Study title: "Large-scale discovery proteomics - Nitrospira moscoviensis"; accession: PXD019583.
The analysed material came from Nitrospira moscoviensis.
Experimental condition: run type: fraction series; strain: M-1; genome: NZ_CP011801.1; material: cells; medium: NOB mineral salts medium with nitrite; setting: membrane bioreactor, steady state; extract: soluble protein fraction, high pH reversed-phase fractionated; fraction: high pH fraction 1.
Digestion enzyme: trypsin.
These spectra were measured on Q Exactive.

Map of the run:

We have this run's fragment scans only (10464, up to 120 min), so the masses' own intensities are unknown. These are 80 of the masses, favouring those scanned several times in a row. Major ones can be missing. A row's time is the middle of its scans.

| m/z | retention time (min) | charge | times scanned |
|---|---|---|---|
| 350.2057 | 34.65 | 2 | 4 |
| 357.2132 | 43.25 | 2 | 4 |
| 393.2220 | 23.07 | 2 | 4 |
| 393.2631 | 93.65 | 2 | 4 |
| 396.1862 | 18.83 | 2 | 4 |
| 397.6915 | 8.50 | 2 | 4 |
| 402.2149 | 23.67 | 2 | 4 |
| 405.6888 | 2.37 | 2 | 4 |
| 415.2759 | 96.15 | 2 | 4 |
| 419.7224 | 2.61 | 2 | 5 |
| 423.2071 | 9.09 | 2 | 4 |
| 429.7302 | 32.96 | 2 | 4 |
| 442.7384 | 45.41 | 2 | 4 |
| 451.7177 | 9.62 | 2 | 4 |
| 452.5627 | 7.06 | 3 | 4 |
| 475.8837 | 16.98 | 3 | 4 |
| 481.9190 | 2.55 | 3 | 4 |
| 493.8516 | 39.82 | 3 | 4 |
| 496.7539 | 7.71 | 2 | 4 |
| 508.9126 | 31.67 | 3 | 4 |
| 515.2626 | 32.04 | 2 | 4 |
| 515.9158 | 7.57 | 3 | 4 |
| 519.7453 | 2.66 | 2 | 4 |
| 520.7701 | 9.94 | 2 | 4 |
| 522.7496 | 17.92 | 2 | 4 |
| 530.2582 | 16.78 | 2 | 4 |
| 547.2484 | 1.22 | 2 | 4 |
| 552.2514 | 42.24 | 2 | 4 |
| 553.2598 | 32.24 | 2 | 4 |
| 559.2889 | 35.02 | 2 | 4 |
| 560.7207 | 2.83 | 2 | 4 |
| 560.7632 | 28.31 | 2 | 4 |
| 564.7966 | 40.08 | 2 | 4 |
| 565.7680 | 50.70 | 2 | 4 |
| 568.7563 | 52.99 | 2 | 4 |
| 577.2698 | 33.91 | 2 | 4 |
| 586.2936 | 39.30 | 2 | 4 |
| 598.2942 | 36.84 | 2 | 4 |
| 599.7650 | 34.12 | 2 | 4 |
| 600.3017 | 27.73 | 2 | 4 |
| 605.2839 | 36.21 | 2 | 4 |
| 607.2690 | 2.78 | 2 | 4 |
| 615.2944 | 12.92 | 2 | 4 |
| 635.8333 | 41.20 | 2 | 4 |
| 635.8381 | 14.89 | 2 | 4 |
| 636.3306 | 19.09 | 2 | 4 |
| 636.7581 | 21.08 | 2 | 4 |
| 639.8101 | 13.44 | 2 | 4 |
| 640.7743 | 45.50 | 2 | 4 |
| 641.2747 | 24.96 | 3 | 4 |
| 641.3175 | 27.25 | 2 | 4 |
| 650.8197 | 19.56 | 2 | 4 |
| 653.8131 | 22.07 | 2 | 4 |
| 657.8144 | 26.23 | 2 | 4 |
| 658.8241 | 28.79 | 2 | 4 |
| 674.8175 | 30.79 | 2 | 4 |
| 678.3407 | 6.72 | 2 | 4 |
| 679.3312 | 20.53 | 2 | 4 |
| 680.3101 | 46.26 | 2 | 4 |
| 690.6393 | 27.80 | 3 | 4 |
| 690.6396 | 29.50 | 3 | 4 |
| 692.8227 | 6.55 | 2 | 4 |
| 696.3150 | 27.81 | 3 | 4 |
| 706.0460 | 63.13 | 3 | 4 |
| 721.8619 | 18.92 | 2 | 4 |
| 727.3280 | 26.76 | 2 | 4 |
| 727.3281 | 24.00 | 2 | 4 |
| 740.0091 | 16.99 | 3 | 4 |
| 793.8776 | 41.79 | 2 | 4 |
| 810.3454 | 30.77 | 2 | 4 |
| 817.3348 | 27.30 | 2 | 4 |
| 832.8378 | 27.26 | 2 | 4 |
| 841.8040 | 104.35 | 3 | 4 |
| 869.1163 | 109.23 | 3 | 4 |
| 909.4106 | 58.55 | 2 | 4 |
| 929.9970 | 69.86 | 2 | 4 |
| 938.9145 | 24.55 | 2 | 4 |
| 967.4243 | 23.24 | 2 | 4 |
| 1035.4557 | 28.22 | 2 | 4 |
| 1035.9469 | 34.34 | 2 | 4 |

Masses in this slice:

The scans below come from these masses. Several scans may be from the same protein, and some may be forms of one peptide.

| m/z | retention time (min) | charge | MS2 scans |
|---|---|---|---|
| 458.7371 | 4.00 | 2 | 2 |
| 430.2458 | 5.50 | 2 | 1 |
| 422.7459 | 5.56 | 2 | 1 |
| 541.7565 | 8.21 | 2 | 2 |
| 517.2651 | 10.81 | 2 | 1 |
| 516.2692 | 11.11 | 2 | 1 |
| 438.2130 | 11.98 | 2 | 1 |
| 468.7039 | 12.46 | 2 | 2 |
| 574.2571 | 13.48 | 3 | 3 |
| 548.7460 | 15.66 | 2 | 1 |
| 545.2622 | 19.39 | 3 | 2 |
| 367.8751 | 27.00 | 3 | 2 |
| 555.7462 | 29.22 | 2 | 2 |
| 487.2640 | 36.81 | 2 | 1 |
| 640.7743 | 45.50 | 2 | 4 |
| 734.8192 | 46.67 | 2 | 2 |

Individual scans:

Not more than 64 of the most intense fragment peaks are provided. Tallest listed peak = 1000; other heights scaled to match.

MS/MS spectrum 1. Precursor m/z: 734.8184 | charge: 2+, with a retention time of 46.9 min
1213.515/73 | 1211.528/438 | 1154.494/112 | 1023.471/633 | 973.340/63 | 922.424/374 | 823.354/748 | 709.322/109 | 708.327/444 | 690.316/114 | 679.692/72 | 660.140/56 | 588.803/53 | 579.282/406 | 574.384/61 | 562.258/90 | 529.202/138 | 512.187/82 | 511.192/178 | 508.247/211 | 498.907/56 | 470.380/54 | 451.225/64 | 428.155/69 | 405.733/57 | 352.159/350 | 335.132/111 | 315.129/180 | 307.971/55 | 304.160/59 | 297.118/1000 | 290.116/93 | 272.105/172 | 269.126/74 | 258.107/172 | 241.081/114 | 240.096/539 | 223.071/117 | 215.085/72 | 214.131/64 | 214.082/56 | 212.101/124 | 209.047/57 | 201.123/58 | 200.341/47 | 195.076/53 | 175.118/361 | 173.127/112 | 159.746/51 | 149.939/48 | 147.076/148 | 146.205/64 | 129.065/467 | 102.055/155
Labelled peaks: 102.055 a1, 129.065 int(AG), 173.127 int(TV-CO), 175.118 y1, 201.123 int(TV), 240.096 b2-H2O, 241.081 b2-NH3, 258.107 b2, 272.105 int(GMT-H2O), 290.116 int(GMT), 297.118 b3-H2O, 304.160 y2, 315.129 b3, 428.155 b4-H2O, 451.225 y3, 508.247 y4, 529.202 b5-H2O, 562.258 y5-NH3, 579.282 y5, 690.316 y6-H2O, 708.327 y6, 823.354 y7, 922.424 y8, 1023.471 y9, 1154.494 y10, 1211.528 y11
Peptide: EQGMTVDEAGFER
Estimated confidence: 99%
Competing matches: n/a

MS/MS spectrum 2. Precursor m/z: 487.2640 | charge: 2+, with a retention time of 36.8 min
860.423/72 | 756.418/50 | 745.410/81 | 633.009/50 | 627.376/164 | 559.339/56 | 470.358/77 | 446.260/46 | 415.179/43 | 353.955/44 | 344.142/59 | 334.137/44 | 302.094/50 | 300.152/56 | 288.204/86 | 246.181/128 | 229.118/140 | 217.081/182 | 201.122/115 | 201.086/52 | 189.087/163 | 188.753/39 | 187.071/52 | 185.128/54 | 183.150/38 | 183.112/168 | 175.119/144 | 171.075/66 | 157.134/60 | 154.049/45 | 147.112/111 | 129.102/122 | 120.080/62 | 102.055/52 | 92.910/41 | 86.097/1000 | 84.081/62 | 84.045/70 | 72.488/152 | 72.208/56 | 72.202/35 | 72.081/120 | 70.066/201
Labelled peaks: 72.081 immonium V, 84.045 immonium E-H2O, 84.081 immonium K-NH3, 86.097 immonium L/I, 102.055 immonium E, 129.102 y1-H2O, 147.112 y1, 157.134 int(AL-CO), 185.128 int(AL), 187.071 int(DA), 201.086 int(AE), 201.122 a2, 229.118 b2, 246.181 y2, 300.152 int(DAL), 302.094 int(DDA), 344.142 b3, 415.179 b4, 446.260 y4, 559.339 y5, 745.410 y7, 860.423 y8
Peptide: LDDALAEVK
Estimated confidence: 99%
Competing matches: n/a

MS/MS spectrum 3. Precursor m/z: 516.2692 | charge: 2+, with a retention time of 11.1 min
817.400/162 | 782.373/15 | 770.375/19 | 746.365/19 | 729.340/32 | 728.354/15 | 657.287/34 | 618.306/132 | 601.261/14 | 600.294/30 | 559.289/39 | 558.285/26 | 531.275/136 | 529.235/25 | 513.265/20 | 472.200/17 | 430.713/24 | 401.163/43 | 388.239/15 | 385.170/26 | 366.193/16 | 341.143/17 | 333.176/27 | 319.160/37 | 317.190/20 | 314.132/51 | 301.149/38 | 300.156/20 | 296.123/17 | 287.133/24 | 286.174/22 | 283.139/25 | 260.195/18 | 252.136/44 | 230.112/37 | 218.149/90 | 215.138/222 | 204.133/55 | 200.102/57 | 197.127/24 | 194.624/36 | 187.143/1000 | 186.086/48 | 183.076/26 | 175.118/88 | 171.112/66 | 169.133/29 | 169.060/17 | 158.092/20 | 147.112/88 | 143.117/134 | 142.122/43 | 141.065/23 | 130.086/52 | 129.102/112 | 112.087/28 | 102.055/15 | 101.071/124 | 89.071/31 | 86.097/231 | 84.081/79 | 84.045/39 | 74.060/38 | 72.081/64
Labelled peaks: 74.060 a1, 84.045 immonium Q-NH3, 84.081 immonium K-NH3, 86.097 immonium L/I, 101.071 immonium Q, 129.102 y1-H2O, 130.086 y1-NH3, 147.112 y1, 187.143 a2, 197.127 b2-H2O, 200.102 int(AQ), 215.138 b2, 218.149 y2, 286.174 b3, 287.133 int(AQS), 296.123 int(PTD-H2O), 314.132 int(PTD), 333.176 y3, 385.170 int(PTDA), 401.163 int(SPTD), 513.265 y5-H2O, 531.275 y5, 600.294 y6-H2O, 618.306 y6, 728.354 y7-H2O, 729.340 y7-NH3, 746.365 y7, 817.400 y8
Peptide: TIAQSPTDAK
Estimated confidence: 99%
Competing matches: n/a

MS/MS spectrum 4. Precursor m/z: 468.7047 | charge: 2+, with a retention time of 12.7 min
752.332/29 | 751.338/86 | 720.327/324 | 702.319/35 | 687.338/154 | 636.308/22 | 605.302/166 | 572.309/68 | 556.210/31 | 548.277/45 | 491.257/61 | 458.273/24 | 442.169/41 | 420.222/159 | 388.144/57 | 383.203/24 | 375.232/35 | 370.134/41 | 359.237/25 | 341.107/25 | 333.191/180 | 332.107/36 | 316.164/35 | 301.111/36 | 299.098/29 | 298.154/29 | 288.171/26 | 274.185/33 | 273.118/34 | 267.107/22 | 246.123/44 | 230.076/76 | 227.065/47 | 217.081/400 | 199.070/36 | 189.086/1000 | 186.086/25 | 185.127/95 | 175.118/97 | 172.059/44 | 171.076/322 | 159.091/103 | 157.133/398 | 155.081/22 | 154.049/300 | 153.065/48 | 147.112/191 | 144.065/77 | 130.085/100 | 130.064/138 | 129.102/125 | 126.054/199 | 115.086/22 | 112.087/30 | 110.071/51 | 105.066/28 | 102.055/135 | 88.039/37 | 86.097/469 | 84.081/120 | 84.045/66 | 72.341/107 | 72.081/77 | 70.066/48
Labelled peaks: 84.045 immonium E-H2O, 84.081 immonium K-NH3, 88.039 immonium D, 102.055 immonium E, 129.102 y1-H2O, 130.085 y1-NH3, 147.112 y1, 159.091 immonium W, 186.086 int(GGA), 189.086 a2, 199.070 b2-H2O, 217.081 b2, 230.076 int(DGG), 273.118 int(GGAS), 301.111 int(DGGA), 316.164 y2-NH3, 332.107 b3, 333.191 y2, 420.222 y3, 491.257 y4, 548.277 y5, 605.302 y6, 702.319 y7-H2O, 720.327 y7
Peptide: SEDGGASWK
Estimated confidence: 99%
Competing matches: n/a

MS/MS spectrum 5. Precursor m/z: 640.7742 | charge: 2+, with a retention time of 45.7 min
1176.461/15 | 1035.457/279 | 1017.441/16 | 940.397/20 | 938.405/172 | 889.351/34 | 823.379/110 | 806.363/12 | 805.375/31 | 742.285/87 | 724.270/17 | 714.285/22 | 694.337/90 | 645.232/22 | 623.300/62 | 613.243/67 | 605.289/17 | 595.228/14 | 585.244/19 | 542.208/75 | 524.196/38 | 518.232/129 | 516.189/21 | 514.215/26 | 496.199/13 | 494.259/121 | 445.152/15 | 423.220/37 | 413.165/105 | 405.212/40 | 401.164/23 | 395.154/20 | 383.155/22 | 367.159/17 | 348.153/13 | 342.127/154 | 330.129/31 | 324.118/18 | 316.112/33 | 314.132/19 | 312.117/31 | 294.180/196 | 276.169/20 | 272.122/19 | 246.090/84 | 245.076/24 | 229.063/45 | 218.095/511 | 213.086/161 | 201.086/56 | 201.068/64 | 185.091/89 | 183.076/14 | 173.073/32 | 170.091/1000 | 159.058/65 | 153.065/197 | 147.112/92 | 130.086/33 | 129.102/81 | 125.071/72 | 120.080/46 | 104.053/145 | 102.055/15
Labelled peaks: 102.055 immonium E, 104.053 immonium M, 120.080 immonium F, 129.102 y1-H2O, 130.086 y1-NH3, 147.112 y1, 183.076 int(EA-H2O), 185.091 int(PD-CO), 201.086 int(EA), 213.086 int(PD), 218.095 a2, 229.063 b2-NH3, 245.076 int(DE), 246.090 b2, 272.122 int(AEA), 276.169 y2-H2O, 294.180 y2, 312.117 int(EAE-H2O), 316.112 int(DEA), 324.118 int(PDE-H2O), 330.129 int(EAE), 342.127 int(PDE), 348.153 int(AEF), 401.164 int(EAEA), 405.212 y3-H2O, 413.165 int(PDEA), 423.220 y3, 445.152 int(DEAE), 494.259 y4, 518.232 y9²⁺, 542.208 int(PDEAE), 605.289 y5-H2O, 613.243 int(PDEAEA), 623.300 y5, 694.337 y6, 805.375 y7-H2O, 823.379 y7, 938.405 y8, 1017.441 y9-H2O, 1035.457 y9
Peptide: NMPDEAEAEFK
Estimated confidence: 99%
Competing matches: n/a

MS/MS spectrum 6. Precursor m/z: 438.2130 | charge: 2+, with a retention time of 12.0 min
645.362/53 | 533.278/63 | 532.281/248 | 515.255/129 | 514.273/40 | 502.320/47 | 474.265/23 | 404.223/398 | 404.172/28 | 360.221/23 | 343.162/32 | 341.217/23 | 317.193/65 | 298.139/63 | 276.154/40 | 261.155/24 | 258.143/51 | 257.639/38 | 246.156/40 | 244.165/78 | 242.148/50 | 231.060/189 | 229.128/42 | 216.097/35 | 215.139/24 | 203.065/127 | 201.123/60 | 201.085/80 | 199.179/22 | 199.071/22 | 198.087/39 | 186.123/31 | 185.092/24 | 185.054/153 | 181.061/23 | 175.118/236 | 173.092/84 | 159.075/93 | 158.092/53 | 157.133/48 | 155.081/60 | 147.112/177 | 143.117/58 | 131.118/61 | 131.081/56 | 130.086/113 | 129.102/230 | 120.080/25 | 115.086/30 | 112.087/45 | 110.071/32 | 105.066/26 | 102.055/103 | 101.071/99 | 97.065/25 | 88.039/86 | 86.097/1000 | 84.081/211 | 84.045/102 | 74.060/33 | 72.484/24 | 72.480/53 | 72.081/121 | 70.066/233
Labelled peaks: 84.045 immonium Q-NH3, 86.097 immonium L/I, 88.039 a1, 101.071 immonium Q, 112.087 immonium R-NH3, 131.081 int(SA-CO), 158.092 y1-NH3, 159.075 int(SA), 175.118 y1, 198.087 int(QS-H2O), 203.065 a2, 216.097 int(QS), 229.128 y2-NH3, 231.060 b2, 242.148 int(LQ), 246.156 y2, 257.639 y5-H2O²⁺, 317.193 y3, 404.223 y4, 514.273 y5-H2O, 515.255 y5-NH3, 532.281 y5, 645.362 y6
Peptide: DDLQSAAR
Estimated confidence: 99%
Competing matches: n/a

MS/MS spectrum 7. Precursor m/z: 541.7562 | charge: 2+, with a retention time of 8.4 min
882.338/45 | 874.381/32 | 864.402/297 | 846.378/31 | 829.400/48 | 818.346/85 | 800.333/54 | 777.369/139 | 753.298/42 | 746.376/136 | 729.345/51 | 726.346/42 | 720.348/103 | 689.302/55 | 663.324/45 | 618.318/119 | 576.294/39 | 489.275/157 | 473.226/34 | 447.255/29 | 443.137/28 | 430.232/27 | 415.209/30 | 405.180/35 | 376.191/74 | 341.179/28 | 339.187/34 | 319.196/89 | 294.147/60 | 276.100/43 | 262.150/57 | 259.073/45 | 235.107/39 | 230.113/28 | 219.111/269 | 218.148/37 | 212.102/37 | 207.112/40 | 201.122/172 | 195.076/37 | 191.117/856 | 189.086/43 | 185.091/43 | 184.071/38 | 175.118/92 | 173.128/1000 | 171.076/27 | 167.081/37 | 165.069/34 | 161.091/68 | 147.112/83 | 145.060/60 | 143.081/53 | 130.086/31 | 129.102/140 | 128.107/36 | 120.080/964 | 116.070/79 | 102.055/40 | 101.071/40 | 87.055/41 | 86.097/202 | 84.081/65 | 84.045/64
Labelled peaks: 84.045 immonium E-H2O, 84.081 immonium K-NH3, 101.071 immonium Q, 102.055 immonium E, 120.080 immonium F, 129.102 y1-H2O, 130.086 y1-NH3, 145.060 int(SG), 147.112 y1, 191.117 a2, 201.122 y2-NH3, 207.112 int(FS-CO), 212.102 int(QT-H2O), 218.148 y2, 219.111 b2, 230.113 int(QT), 235.107 int(FS), 319.196 y3, 430.232 y4-NH3, 447.255 y4, 576.294 y5, 663.324 y6, 720.348 y7, 777.369 y8, 864.402 y9
Peptide: AFSGGSEQTAK
Estimated confidence: 99%
Competing matches: n/a

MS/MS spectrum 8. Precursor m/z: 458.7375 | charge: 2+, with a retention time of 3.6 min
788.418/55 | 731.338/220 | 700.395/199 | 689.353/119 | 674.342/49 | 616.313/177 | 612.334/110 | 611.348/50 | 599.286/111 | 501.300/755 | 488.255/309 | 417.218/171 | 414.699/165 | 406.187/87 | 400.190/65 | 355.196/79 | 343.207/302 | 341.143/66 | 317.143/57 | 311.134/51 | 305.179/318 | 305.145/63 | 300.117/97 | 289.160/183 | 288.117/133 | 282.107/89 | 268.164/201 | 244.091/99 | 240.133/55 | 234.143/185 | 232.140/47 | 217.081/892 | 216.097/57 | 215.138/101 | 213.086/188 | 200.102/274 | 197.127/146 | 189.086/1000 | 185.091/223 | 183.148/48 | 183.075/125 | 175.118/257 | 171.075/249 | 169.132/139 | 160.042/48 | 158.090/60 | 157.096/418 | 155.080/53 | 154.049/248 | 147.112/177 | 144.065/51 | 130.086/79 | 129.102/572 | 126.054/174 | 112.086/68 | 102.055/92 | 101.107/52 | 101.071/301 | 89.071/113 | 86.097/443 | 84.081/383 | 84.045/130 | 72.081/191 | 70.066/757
Labelled peaks: 70.066 immonium P, 72.081 immonium V, 84.045 immonium E-H2O, 84.081 immonium K-NH3, 101.071 immonium Q, 101.107 immonium K, 102.055 immonium E, 129.102 y1-H2O, 130.086 y1-NH3, 147.112 y1, 189.086 a2, 217.081 b2, 234.143 y2, 268.164 int(PVA), 288.117 b3, 305.179 y3, 355.196 int(PVAS), 501.300 y5, 611.348 y6-H2O, 612.334 y6-NH3, 700.395 y7
Peptide: SEAQPVASK
Estimated confidence: 95%
Competing matches: n/a

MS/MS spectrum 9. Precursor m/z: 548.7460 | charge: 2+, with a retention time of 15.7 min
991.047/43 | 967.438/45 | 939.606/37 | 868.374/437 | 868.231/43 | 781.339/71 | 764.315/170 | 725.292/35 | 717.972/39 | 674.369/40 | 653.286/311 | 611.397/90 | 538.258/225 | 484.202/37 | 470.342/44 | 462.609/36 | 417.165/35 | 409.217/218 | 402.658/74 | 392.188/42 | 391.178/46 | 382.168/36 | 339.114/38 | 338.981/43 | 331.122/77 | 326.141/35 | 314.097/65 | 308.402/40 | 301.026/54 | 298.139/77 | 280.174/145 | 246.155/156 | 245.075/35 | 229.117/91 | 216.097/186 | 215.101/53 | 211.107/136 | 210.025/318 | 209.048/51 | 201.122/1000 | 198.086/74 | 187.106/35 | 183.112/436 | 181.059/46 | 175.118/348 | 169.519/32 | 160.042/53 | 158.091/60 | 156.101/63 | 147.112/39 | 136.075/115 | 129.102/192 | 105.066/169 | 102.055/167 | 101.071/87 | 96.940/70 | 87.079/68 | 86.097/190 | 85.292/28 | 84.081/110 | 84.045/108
Labelled peaks: 84.045 immonium E-H2O, 101.071 immonium Q, 102.055 a1, 136.075 immonium Y, 158.091 y1-NH3, 175.118 y1, 187.106 int(VS), 198.086 int(SQ-H2O), 201.122 a2, 211.107 b2-H2O, 216.097 int(SQ), 229.117 b2, 245.075 int(DE), 246.155 y2, 298.139 b3-H2O, 331.122 int(SQD), 382.168 y6-H2O²⁺, 391.178 y6²⁺, 392.188 y3-NH3, 409.217 y3, 538.258 y4, 653.286 y5, 764.315 y6-NH3, 781.339 y6, 868.374 y7, 967.438 y8
Peptide: EVSQDEYAR
Estimated confidence: 99%
Competing matches: n/a

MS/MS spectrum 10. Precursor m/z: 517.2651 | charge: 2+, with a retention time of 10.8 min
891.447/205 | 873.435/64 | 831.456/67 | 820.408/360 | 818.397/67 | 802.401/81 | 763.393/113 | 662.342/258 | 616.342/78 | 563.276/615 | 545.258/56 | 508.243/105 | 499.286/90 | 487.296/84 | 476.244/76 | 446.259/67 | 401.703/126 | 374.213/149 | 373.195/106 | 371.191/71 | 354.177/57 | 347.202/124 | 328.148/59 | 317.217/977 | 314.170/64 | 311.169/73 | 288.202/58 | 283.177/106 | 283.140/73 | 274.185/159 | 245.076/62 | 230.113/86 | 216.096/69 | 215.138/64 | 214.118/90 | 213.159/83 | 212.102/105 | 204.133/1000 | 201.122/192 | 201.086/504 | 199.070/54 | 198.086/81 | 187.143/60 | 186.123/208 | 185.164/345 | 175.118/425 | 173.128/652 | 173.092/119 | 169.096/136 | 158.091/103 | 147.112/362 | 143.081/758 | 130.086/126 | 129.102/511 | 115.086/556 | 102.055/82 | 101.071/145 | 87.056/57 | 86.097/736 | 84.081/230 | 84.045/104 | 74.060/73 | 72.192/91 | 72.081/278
Labelled peaks: 72.081 immonium V, 74.060 immonium T, 84.045 immonium E-H2O, 102.055 immonium E, 115.086 a2, 143.081 b2, 158.091 y1-NH3, 175.118 y1, 186.123 a3, 212.102 int(AGT-H2O), 214.118 b3, 230.113 int(AGT), 347.202 y3, 354.177 b5-H2O, 373.195 y7-H2O²⁺, 401.703 y8-H2O²⁺, 476.244 y4, 563.276 y5, 662.342 y6, 763.393 y7, 802.401 y8-H2O, 820.408 y8, 873.435 y9-H2O, 891.447 y9
Peptide: AAAGTVSEATR
Estimated confidence: 99%
Competing matches: n/a

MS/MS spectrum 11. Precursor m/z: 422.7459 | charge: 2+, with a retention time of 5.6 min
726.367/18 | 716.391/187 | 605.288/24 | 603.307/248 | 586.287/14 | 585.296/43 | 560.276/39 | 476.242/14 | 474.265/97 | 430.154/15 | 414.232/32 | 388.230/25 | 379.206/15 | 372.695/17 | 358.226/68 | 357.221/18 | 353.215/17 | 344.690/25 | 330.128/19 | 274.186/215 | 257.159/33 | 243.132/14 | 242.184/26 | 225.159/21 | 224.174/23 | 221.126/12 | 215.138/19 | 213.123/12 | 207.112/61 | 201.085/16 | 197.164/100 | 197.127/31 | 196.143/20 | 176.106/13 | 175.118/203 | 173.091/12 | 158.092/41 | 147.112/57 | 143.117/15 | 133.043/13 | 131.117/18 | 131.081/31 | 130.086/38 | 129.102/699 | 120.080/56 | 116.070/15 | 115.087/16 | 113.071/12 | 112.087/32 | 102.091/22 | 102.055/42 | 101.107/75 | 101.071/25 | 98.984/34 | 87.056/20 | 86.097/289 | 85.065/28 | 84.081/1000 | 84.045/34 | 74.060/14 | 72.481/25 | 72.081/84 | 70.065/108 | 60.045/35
Labelled peaks: 72.081 immonium V, 84.045 immonium E-H2O, 84.081 immonium K-NH3, 86.097 immonium L/I, 101.107 a1, 102.055 immonium E, 112.087 immonium R-NH3, 158.092 y1-NH3, 175.118 y1, 213.123 b4-NH3²⁺, 224.174 b2-H2O, 225.159 b2-NH3, 242.184 b2, 257.159 y2-NH3, 274.186 y2, 330.128 int(EAE), 353.215 b3-H2O, 414.232 prec-NH3²⁺, 474.265 y4, 585.296 y5-H2O, 603.307 y5, 716.391 y6
Peptide: KLEAEVR
Estimated confidence: 99%
Competing matches: n/a

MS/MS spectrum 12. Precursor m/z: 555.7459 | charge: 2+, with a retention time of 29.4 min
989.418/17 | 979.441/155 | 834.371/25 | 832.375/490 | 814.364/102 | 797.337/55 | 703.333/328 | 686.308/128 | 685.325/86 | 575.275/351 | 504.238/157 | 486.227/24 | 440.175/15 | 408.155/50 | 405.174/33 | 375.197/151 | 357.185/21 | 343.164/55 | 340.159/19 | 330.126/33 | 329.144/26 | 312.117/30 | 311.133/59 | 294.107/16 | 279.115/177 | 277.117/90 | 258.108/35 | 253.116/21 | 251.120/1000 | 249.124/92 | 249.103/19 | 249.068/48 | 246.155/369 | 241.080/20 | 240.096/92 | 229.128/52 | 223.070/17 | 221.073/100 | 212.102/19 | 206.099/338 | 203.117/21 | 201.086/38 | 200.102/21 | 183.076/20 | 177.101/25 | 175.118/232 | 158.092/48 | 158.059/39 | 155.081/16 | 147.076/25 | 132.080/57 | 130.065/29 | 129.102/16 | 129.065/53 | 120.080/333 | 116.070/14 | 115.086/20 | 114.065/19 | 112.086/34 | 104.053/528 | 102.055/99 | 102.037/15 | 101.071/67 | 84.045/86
Labelled peaks: 84.045 immonium E-H2O, 101.071 immonium Q, 102.055 immonium E, 104.053 immonium M, 112.086 immonium R-NH3, 120.080 immonium F, 158.092 y1-NH3, 175.118 y1, 183.076 int(AE-H2O), 200.102 int(QA), 201.086 int(AE), 229.128 y2-NH3, 240.096 int(EQ-H2O), 246.155 y2, 249.124 int(FE-CO), 251.120 a2, 258.108 int(EQ), 277.117 int(FE), 279.115 b2, 311.133 int(EQA-H2O), 312.117 int(AEE-H2O), 329.144 int(EQA), 330.126 int(AEE), 343.164 y6-H2O²⁺, 357.185 y3-H2O, 375.197 y3, 405.174 int(FEQ), 408.155 b3, 486.227 y4-H2O, 504.238 y4, 575.275 y5, 685.325 y6-H2O, 686.308 y6-NH3, 703.333 y6, 814.364 y7-H2O, 832.375 y7, 979.441 y8
Peptide: MFEQAEEAR
Estimated confidence: 99%
Competing matches: n/a

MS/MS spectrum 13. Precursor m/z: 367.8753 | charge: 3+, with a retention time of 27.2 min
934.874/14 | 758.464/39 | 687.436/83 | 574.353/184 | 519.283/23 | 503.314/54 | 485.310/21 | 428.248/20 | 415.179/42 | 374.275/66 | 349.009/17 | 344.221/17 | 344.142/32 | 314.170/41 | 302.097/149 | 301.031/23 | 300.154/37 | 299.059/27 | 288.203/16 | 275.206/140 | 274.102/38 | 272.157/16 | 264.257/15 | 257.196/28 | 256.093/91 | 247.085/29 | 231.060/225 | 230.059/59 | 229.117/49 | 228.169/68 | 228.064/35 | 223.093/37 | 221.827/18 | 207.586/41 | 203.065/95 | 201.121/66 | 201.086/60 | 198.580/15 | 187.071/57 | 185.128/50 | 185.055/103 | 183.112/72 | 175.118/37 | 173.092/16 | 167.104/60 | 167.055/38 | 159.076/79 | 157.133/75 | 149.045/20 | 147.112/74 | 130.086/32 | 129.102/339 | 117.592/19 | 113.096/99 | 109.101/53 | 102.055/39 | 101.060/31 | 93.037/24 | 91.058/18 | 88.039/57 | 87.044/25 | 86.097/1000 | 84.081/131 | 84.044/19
Relative to scan 2, the neutral mass is about 128.09 Da heavier. Shared peaks include scan 2's b2, b3, b4 and y1. Shifted by that mass: scan 2's y2 to 374.275 (y3 here), y4 to 574.353 (y5 here), y5 to 687.436 (y6 here).
Labelled peaks: 84.044 immonium E-H2O, 84.081 immonium K-NH3, 86.097 immonium L/I, 88.039 immonium D, 102.055 immonium E, 129.102 y1-H2O, 130.086 y1-NH3, 147.112 y1, 157.133 int(AL-CO), 159.076 int(DA-CO), 173.092 int(AE-CO), 185.128 int(AL), 187.071 int(DA), 201.086 int(AE), 201.121 a2, 203.065 int(DD-CO), 228.169 int(VK), 229.117 b2, 231.060 int(DD), 257.196 y2-H2O, 275.206 y2, 300.154 int(DAL), 302.097 int(DDA), 314.170 int(LAE), 344.142 b3, 344.221 y6²⁺, 374.275 y3, 415.179 b4, 428.248 y8-H2O²⁺, 485.310 y4-H2O, 503.314 y4, 574.353 y5, 687.436 y6, 758.464 y7
Peptide: LDDALAEVKK
Estimated confidence: 99%
Competing matches: n/a

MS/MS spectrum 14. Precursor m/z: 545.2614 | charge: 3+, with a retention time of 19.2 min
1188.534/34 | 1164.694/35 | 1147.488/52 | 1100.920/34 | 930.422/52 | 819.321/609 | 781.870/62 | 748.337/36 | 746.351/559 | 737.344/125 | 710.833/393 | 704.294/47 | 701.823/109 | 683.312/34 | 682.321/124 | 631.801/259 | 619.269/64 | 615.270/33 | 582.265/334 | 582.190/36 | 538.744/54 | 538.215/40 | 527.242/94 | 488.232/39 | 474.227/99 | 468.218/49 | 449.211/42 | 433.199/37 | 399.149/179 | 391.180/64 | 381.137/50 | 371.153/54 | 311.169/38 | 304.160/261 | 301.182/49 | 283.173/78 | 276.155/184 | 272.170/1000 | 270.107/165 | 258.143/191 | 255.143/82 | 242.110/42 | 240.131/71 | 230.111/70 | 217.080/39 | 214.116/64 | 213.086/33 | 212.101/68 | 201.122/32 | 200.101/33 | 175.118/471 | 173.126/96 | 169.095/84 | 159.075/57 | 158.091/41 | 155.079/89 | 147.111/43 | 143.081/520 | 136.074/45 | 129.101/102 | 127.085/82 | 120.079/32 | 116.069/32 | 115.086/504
Against scan 10, this peptide measures about 600.25 Da heavier. Shared peaks include scan 10's b2, b3 and y1.
Labelled peaks: 115.086 a2, 143.081 b2, 158.091 y1-NH3, 159.075 int(GT), 173.126 int(TV-CO), 175.118 y1, 200.101 int(AAG), 201.122 int(TV), 212.101 int(AGT-H2O), 214.116 b3, 217.080 int(SE), 230.111 int(AGT), 240.131 int(GTV-H2O), 258.143 int(GTV), 304.160 y2, 433.199 y3, 474.227 y8²⁺, 538.744 y9²⁺, 582.265 y10²⁺, 619.269 y5, 631.801 y11²⁺, 682.321 y12²⁺, 701.823 y13-H2O²⁺, 710.833 y13²⁺, 737.344 y14-H2O²⁺, 746.351 y14²⁺, 781.870 y15²⁺, 930.422 y8-NH3
Peptide: AAAGTVSEATRGEEER
Estimated confidence: 99%
Competing matches: n/a

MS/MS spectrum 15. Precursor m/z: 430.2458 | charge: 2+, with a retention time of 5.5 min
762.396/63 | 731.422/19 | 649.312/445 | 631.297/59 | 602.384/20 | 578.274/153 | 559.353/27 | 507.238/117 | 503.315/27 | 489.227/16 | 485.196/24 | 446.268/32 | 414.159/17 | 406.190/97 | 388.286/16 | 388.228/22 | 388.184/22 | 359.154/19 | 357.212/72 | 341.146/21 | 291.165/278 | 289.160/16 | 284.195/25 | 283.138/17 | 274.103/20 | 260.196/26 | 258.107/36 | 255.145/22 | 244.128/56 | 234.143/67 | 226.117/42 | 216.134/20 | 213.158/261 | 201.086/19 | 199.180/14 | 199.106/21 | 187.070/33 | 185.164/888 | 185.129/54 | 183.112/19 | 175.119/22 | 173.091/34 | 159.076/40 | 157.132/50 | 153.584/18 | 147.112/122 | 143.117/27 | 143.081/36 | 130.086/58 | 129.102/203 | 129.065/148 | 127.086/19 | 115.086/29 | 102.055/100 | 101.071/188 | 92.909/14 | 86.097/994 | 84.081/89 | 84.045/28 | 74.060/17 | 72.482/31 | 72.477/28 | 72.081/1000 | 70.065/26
Labelled peaks: 72.081 immonium V, 84.045 immonium E-H2O, 84.081 immonium K-NH3, 86.097 immonium L/I, 101.071 a2, 102.055 immonium E, 129.065 b2, 129.102 y1-H2O, 130.086 y1-NH3, 147.112 y1, 173.091 int(AE-CO), 201.086 int(AE), 216.134 int(DK-CO), 244.128 int(DK), 258.107 b3, 260.196 y2, 357.212 y6-H2O²⁺, 388.286 y3, 503.315 y4, 602.384 y5, 731.422 y6
Peptide: GAEVDKLK
Estimated confidence: 99%
Competing matches: n/a
Apparently also in the isolation window: VLAATDGSK (2+, m/z 431.24): 213.158 b2, 234.143 y2, 284.195 b3, 291.165 y3, 406.190 y4, 507.238 y5, 578.274 y6, 649.312 y7, 762.396 y8

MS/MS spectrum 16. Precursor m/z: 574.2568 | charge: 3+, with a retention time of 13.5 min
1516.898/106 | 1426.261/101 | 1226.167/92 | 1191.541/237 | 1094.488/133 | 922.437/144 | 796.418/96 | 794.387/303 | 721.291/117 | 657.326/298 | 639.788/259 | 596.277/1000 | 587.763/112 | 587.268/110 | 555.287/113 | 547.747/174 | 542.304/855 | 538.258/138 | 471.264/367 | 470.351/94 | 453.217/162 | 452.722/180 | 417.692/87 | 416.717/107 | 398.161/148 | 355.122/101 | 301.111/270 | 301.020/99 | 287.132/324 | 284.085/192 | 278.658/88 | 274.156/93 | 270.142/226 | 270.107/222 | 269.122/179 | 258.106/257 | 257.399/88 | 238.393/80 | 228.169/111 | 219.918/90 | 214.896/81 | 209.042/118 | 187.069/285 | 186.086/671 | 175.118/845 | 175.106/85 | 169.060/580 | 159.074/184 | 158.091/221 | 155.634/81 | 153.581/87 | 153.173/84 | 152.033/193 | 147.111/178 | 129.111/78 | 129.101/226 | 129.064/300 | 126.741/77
Labelled peaks: 129.111 immonium R, 158.091 a2, 159.074 int(AS), 169.060 b2-NH3, 175.118 y1, 186.086 b2, 187.069 int(DA), 258.106 int(DAA), 270.107 int(PGD), 284.085 b3-NH3, 301.111 b3, 355.122 b4-NH3, 398.161 int(PGDQ), 452.722 y8-H2O²⁺, 453.217 y8-NH3²⁺, 471.264 y4, 542.304 y5, 547.747 y10²⁺, 587.268 y11-H2O²⁺, 587.763 y11-NH3²⁺, 596.277 y11²⁺, 639.788 y12²⁺, 657.326 y6, 794.387 y7, 922.437 y8, 1094.488 y10, 1191.541 y11
Peptide: GQDAASPGDQHDAPQAR
Estimated confidence: 99%
Competing matches: n/a

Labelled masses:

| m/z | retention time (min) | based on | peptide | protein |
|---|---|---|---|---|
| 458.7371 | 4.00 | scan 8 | SEAQPVASK | Sulfatase-modifying factor enzyme-like domain-containing protein (A0A0K2GGS3) |
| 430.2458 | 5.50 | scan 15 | GAEVDKLK | rpsC |
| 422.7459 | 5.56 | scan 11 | KLEAEVR | alaS |
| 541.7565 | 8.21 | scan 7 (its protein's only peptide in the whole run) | AFSGGSEQTAK | Uncharacterized protein (A0A0K2G6M7) (rests on one peptide) |
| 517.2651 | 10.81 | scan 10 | AAAGTVSEATR | alaS |
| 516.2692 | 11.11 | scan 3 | TIAQSPTDAK | Sortilin N-terminal domain-containing protein (A0A0K2G7W5) |
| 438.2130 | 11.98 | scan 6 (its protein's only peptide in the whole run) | DDLQSAAR | Polymerase nucleotidyl transferase domain-containing protein (A0A0K2GDX5) (rests on one peptide) |
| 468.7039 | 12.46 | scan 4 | SEDGGASWK | Sortilin N-terminal domain-containing protein (A0A0K2G7W5) |
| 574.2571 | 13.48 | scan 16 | GQDAASPGDQHDAPQAR | Transcriptional regulator, NifA subfamily, Fis Family (A0A0K2GHP8) |
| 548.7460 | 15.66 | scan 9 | EVSQDEYAR | Sulfatase-modifying factor enzyme-like domain-containing protein (A0A0K2GGS3) |
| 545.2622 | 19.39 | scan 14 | AAAGTVSEATRGEEER | alaS |
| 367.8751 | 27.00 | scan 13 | LDDALAEVKK | Uncharacterized protein (A0A0K2GHC3) |
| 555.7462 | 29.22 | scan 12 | MFEQAEEAR | Uncharacterized protein (A0A0K2GHC3) |
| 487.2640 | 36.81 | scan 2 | LDDALAEVK | Uncharacterized protein (A0A0K2GHC3) |
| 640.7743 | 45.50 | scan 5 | NMPDEAEAEFK | Uncharacterized protein (A0A0K2GHC3) |
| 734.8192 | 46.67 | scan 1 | EQGMTVDEAGFER | alaS |

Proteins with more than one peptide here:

- Scans 1, 10, 11 and 14: 4 peptides of Alanine--tRNA ligase (alaS, A0A0K2GD80). These scans cover residues 343-358, 410-422 and 710-716 of its 877 residues.
- Scans 2, 5, 12 and 13: 4 peptides of Uncharacterized protein (NITMOv2_3620, A0A0K2GHC3). These scans cover residues 60-69, 100-110 and 245-253 of its 270 residues.
- Scans 3 and 4: 2 peptides of Sortilin N-terminal domain-containing protein (NITMOv2_0612, A0A0K2G7W5). These scans cover residues 277-285 and 298-307 of its 338 residues.
- Scans 8 and 9: 2 peptides of Sulfatase-modifying factor enzyme-like domain-containing protein (NITMOv2_3647, A0A0K2GGS3). These scans cover residues 44-52 and 108-116 of its 304 residues.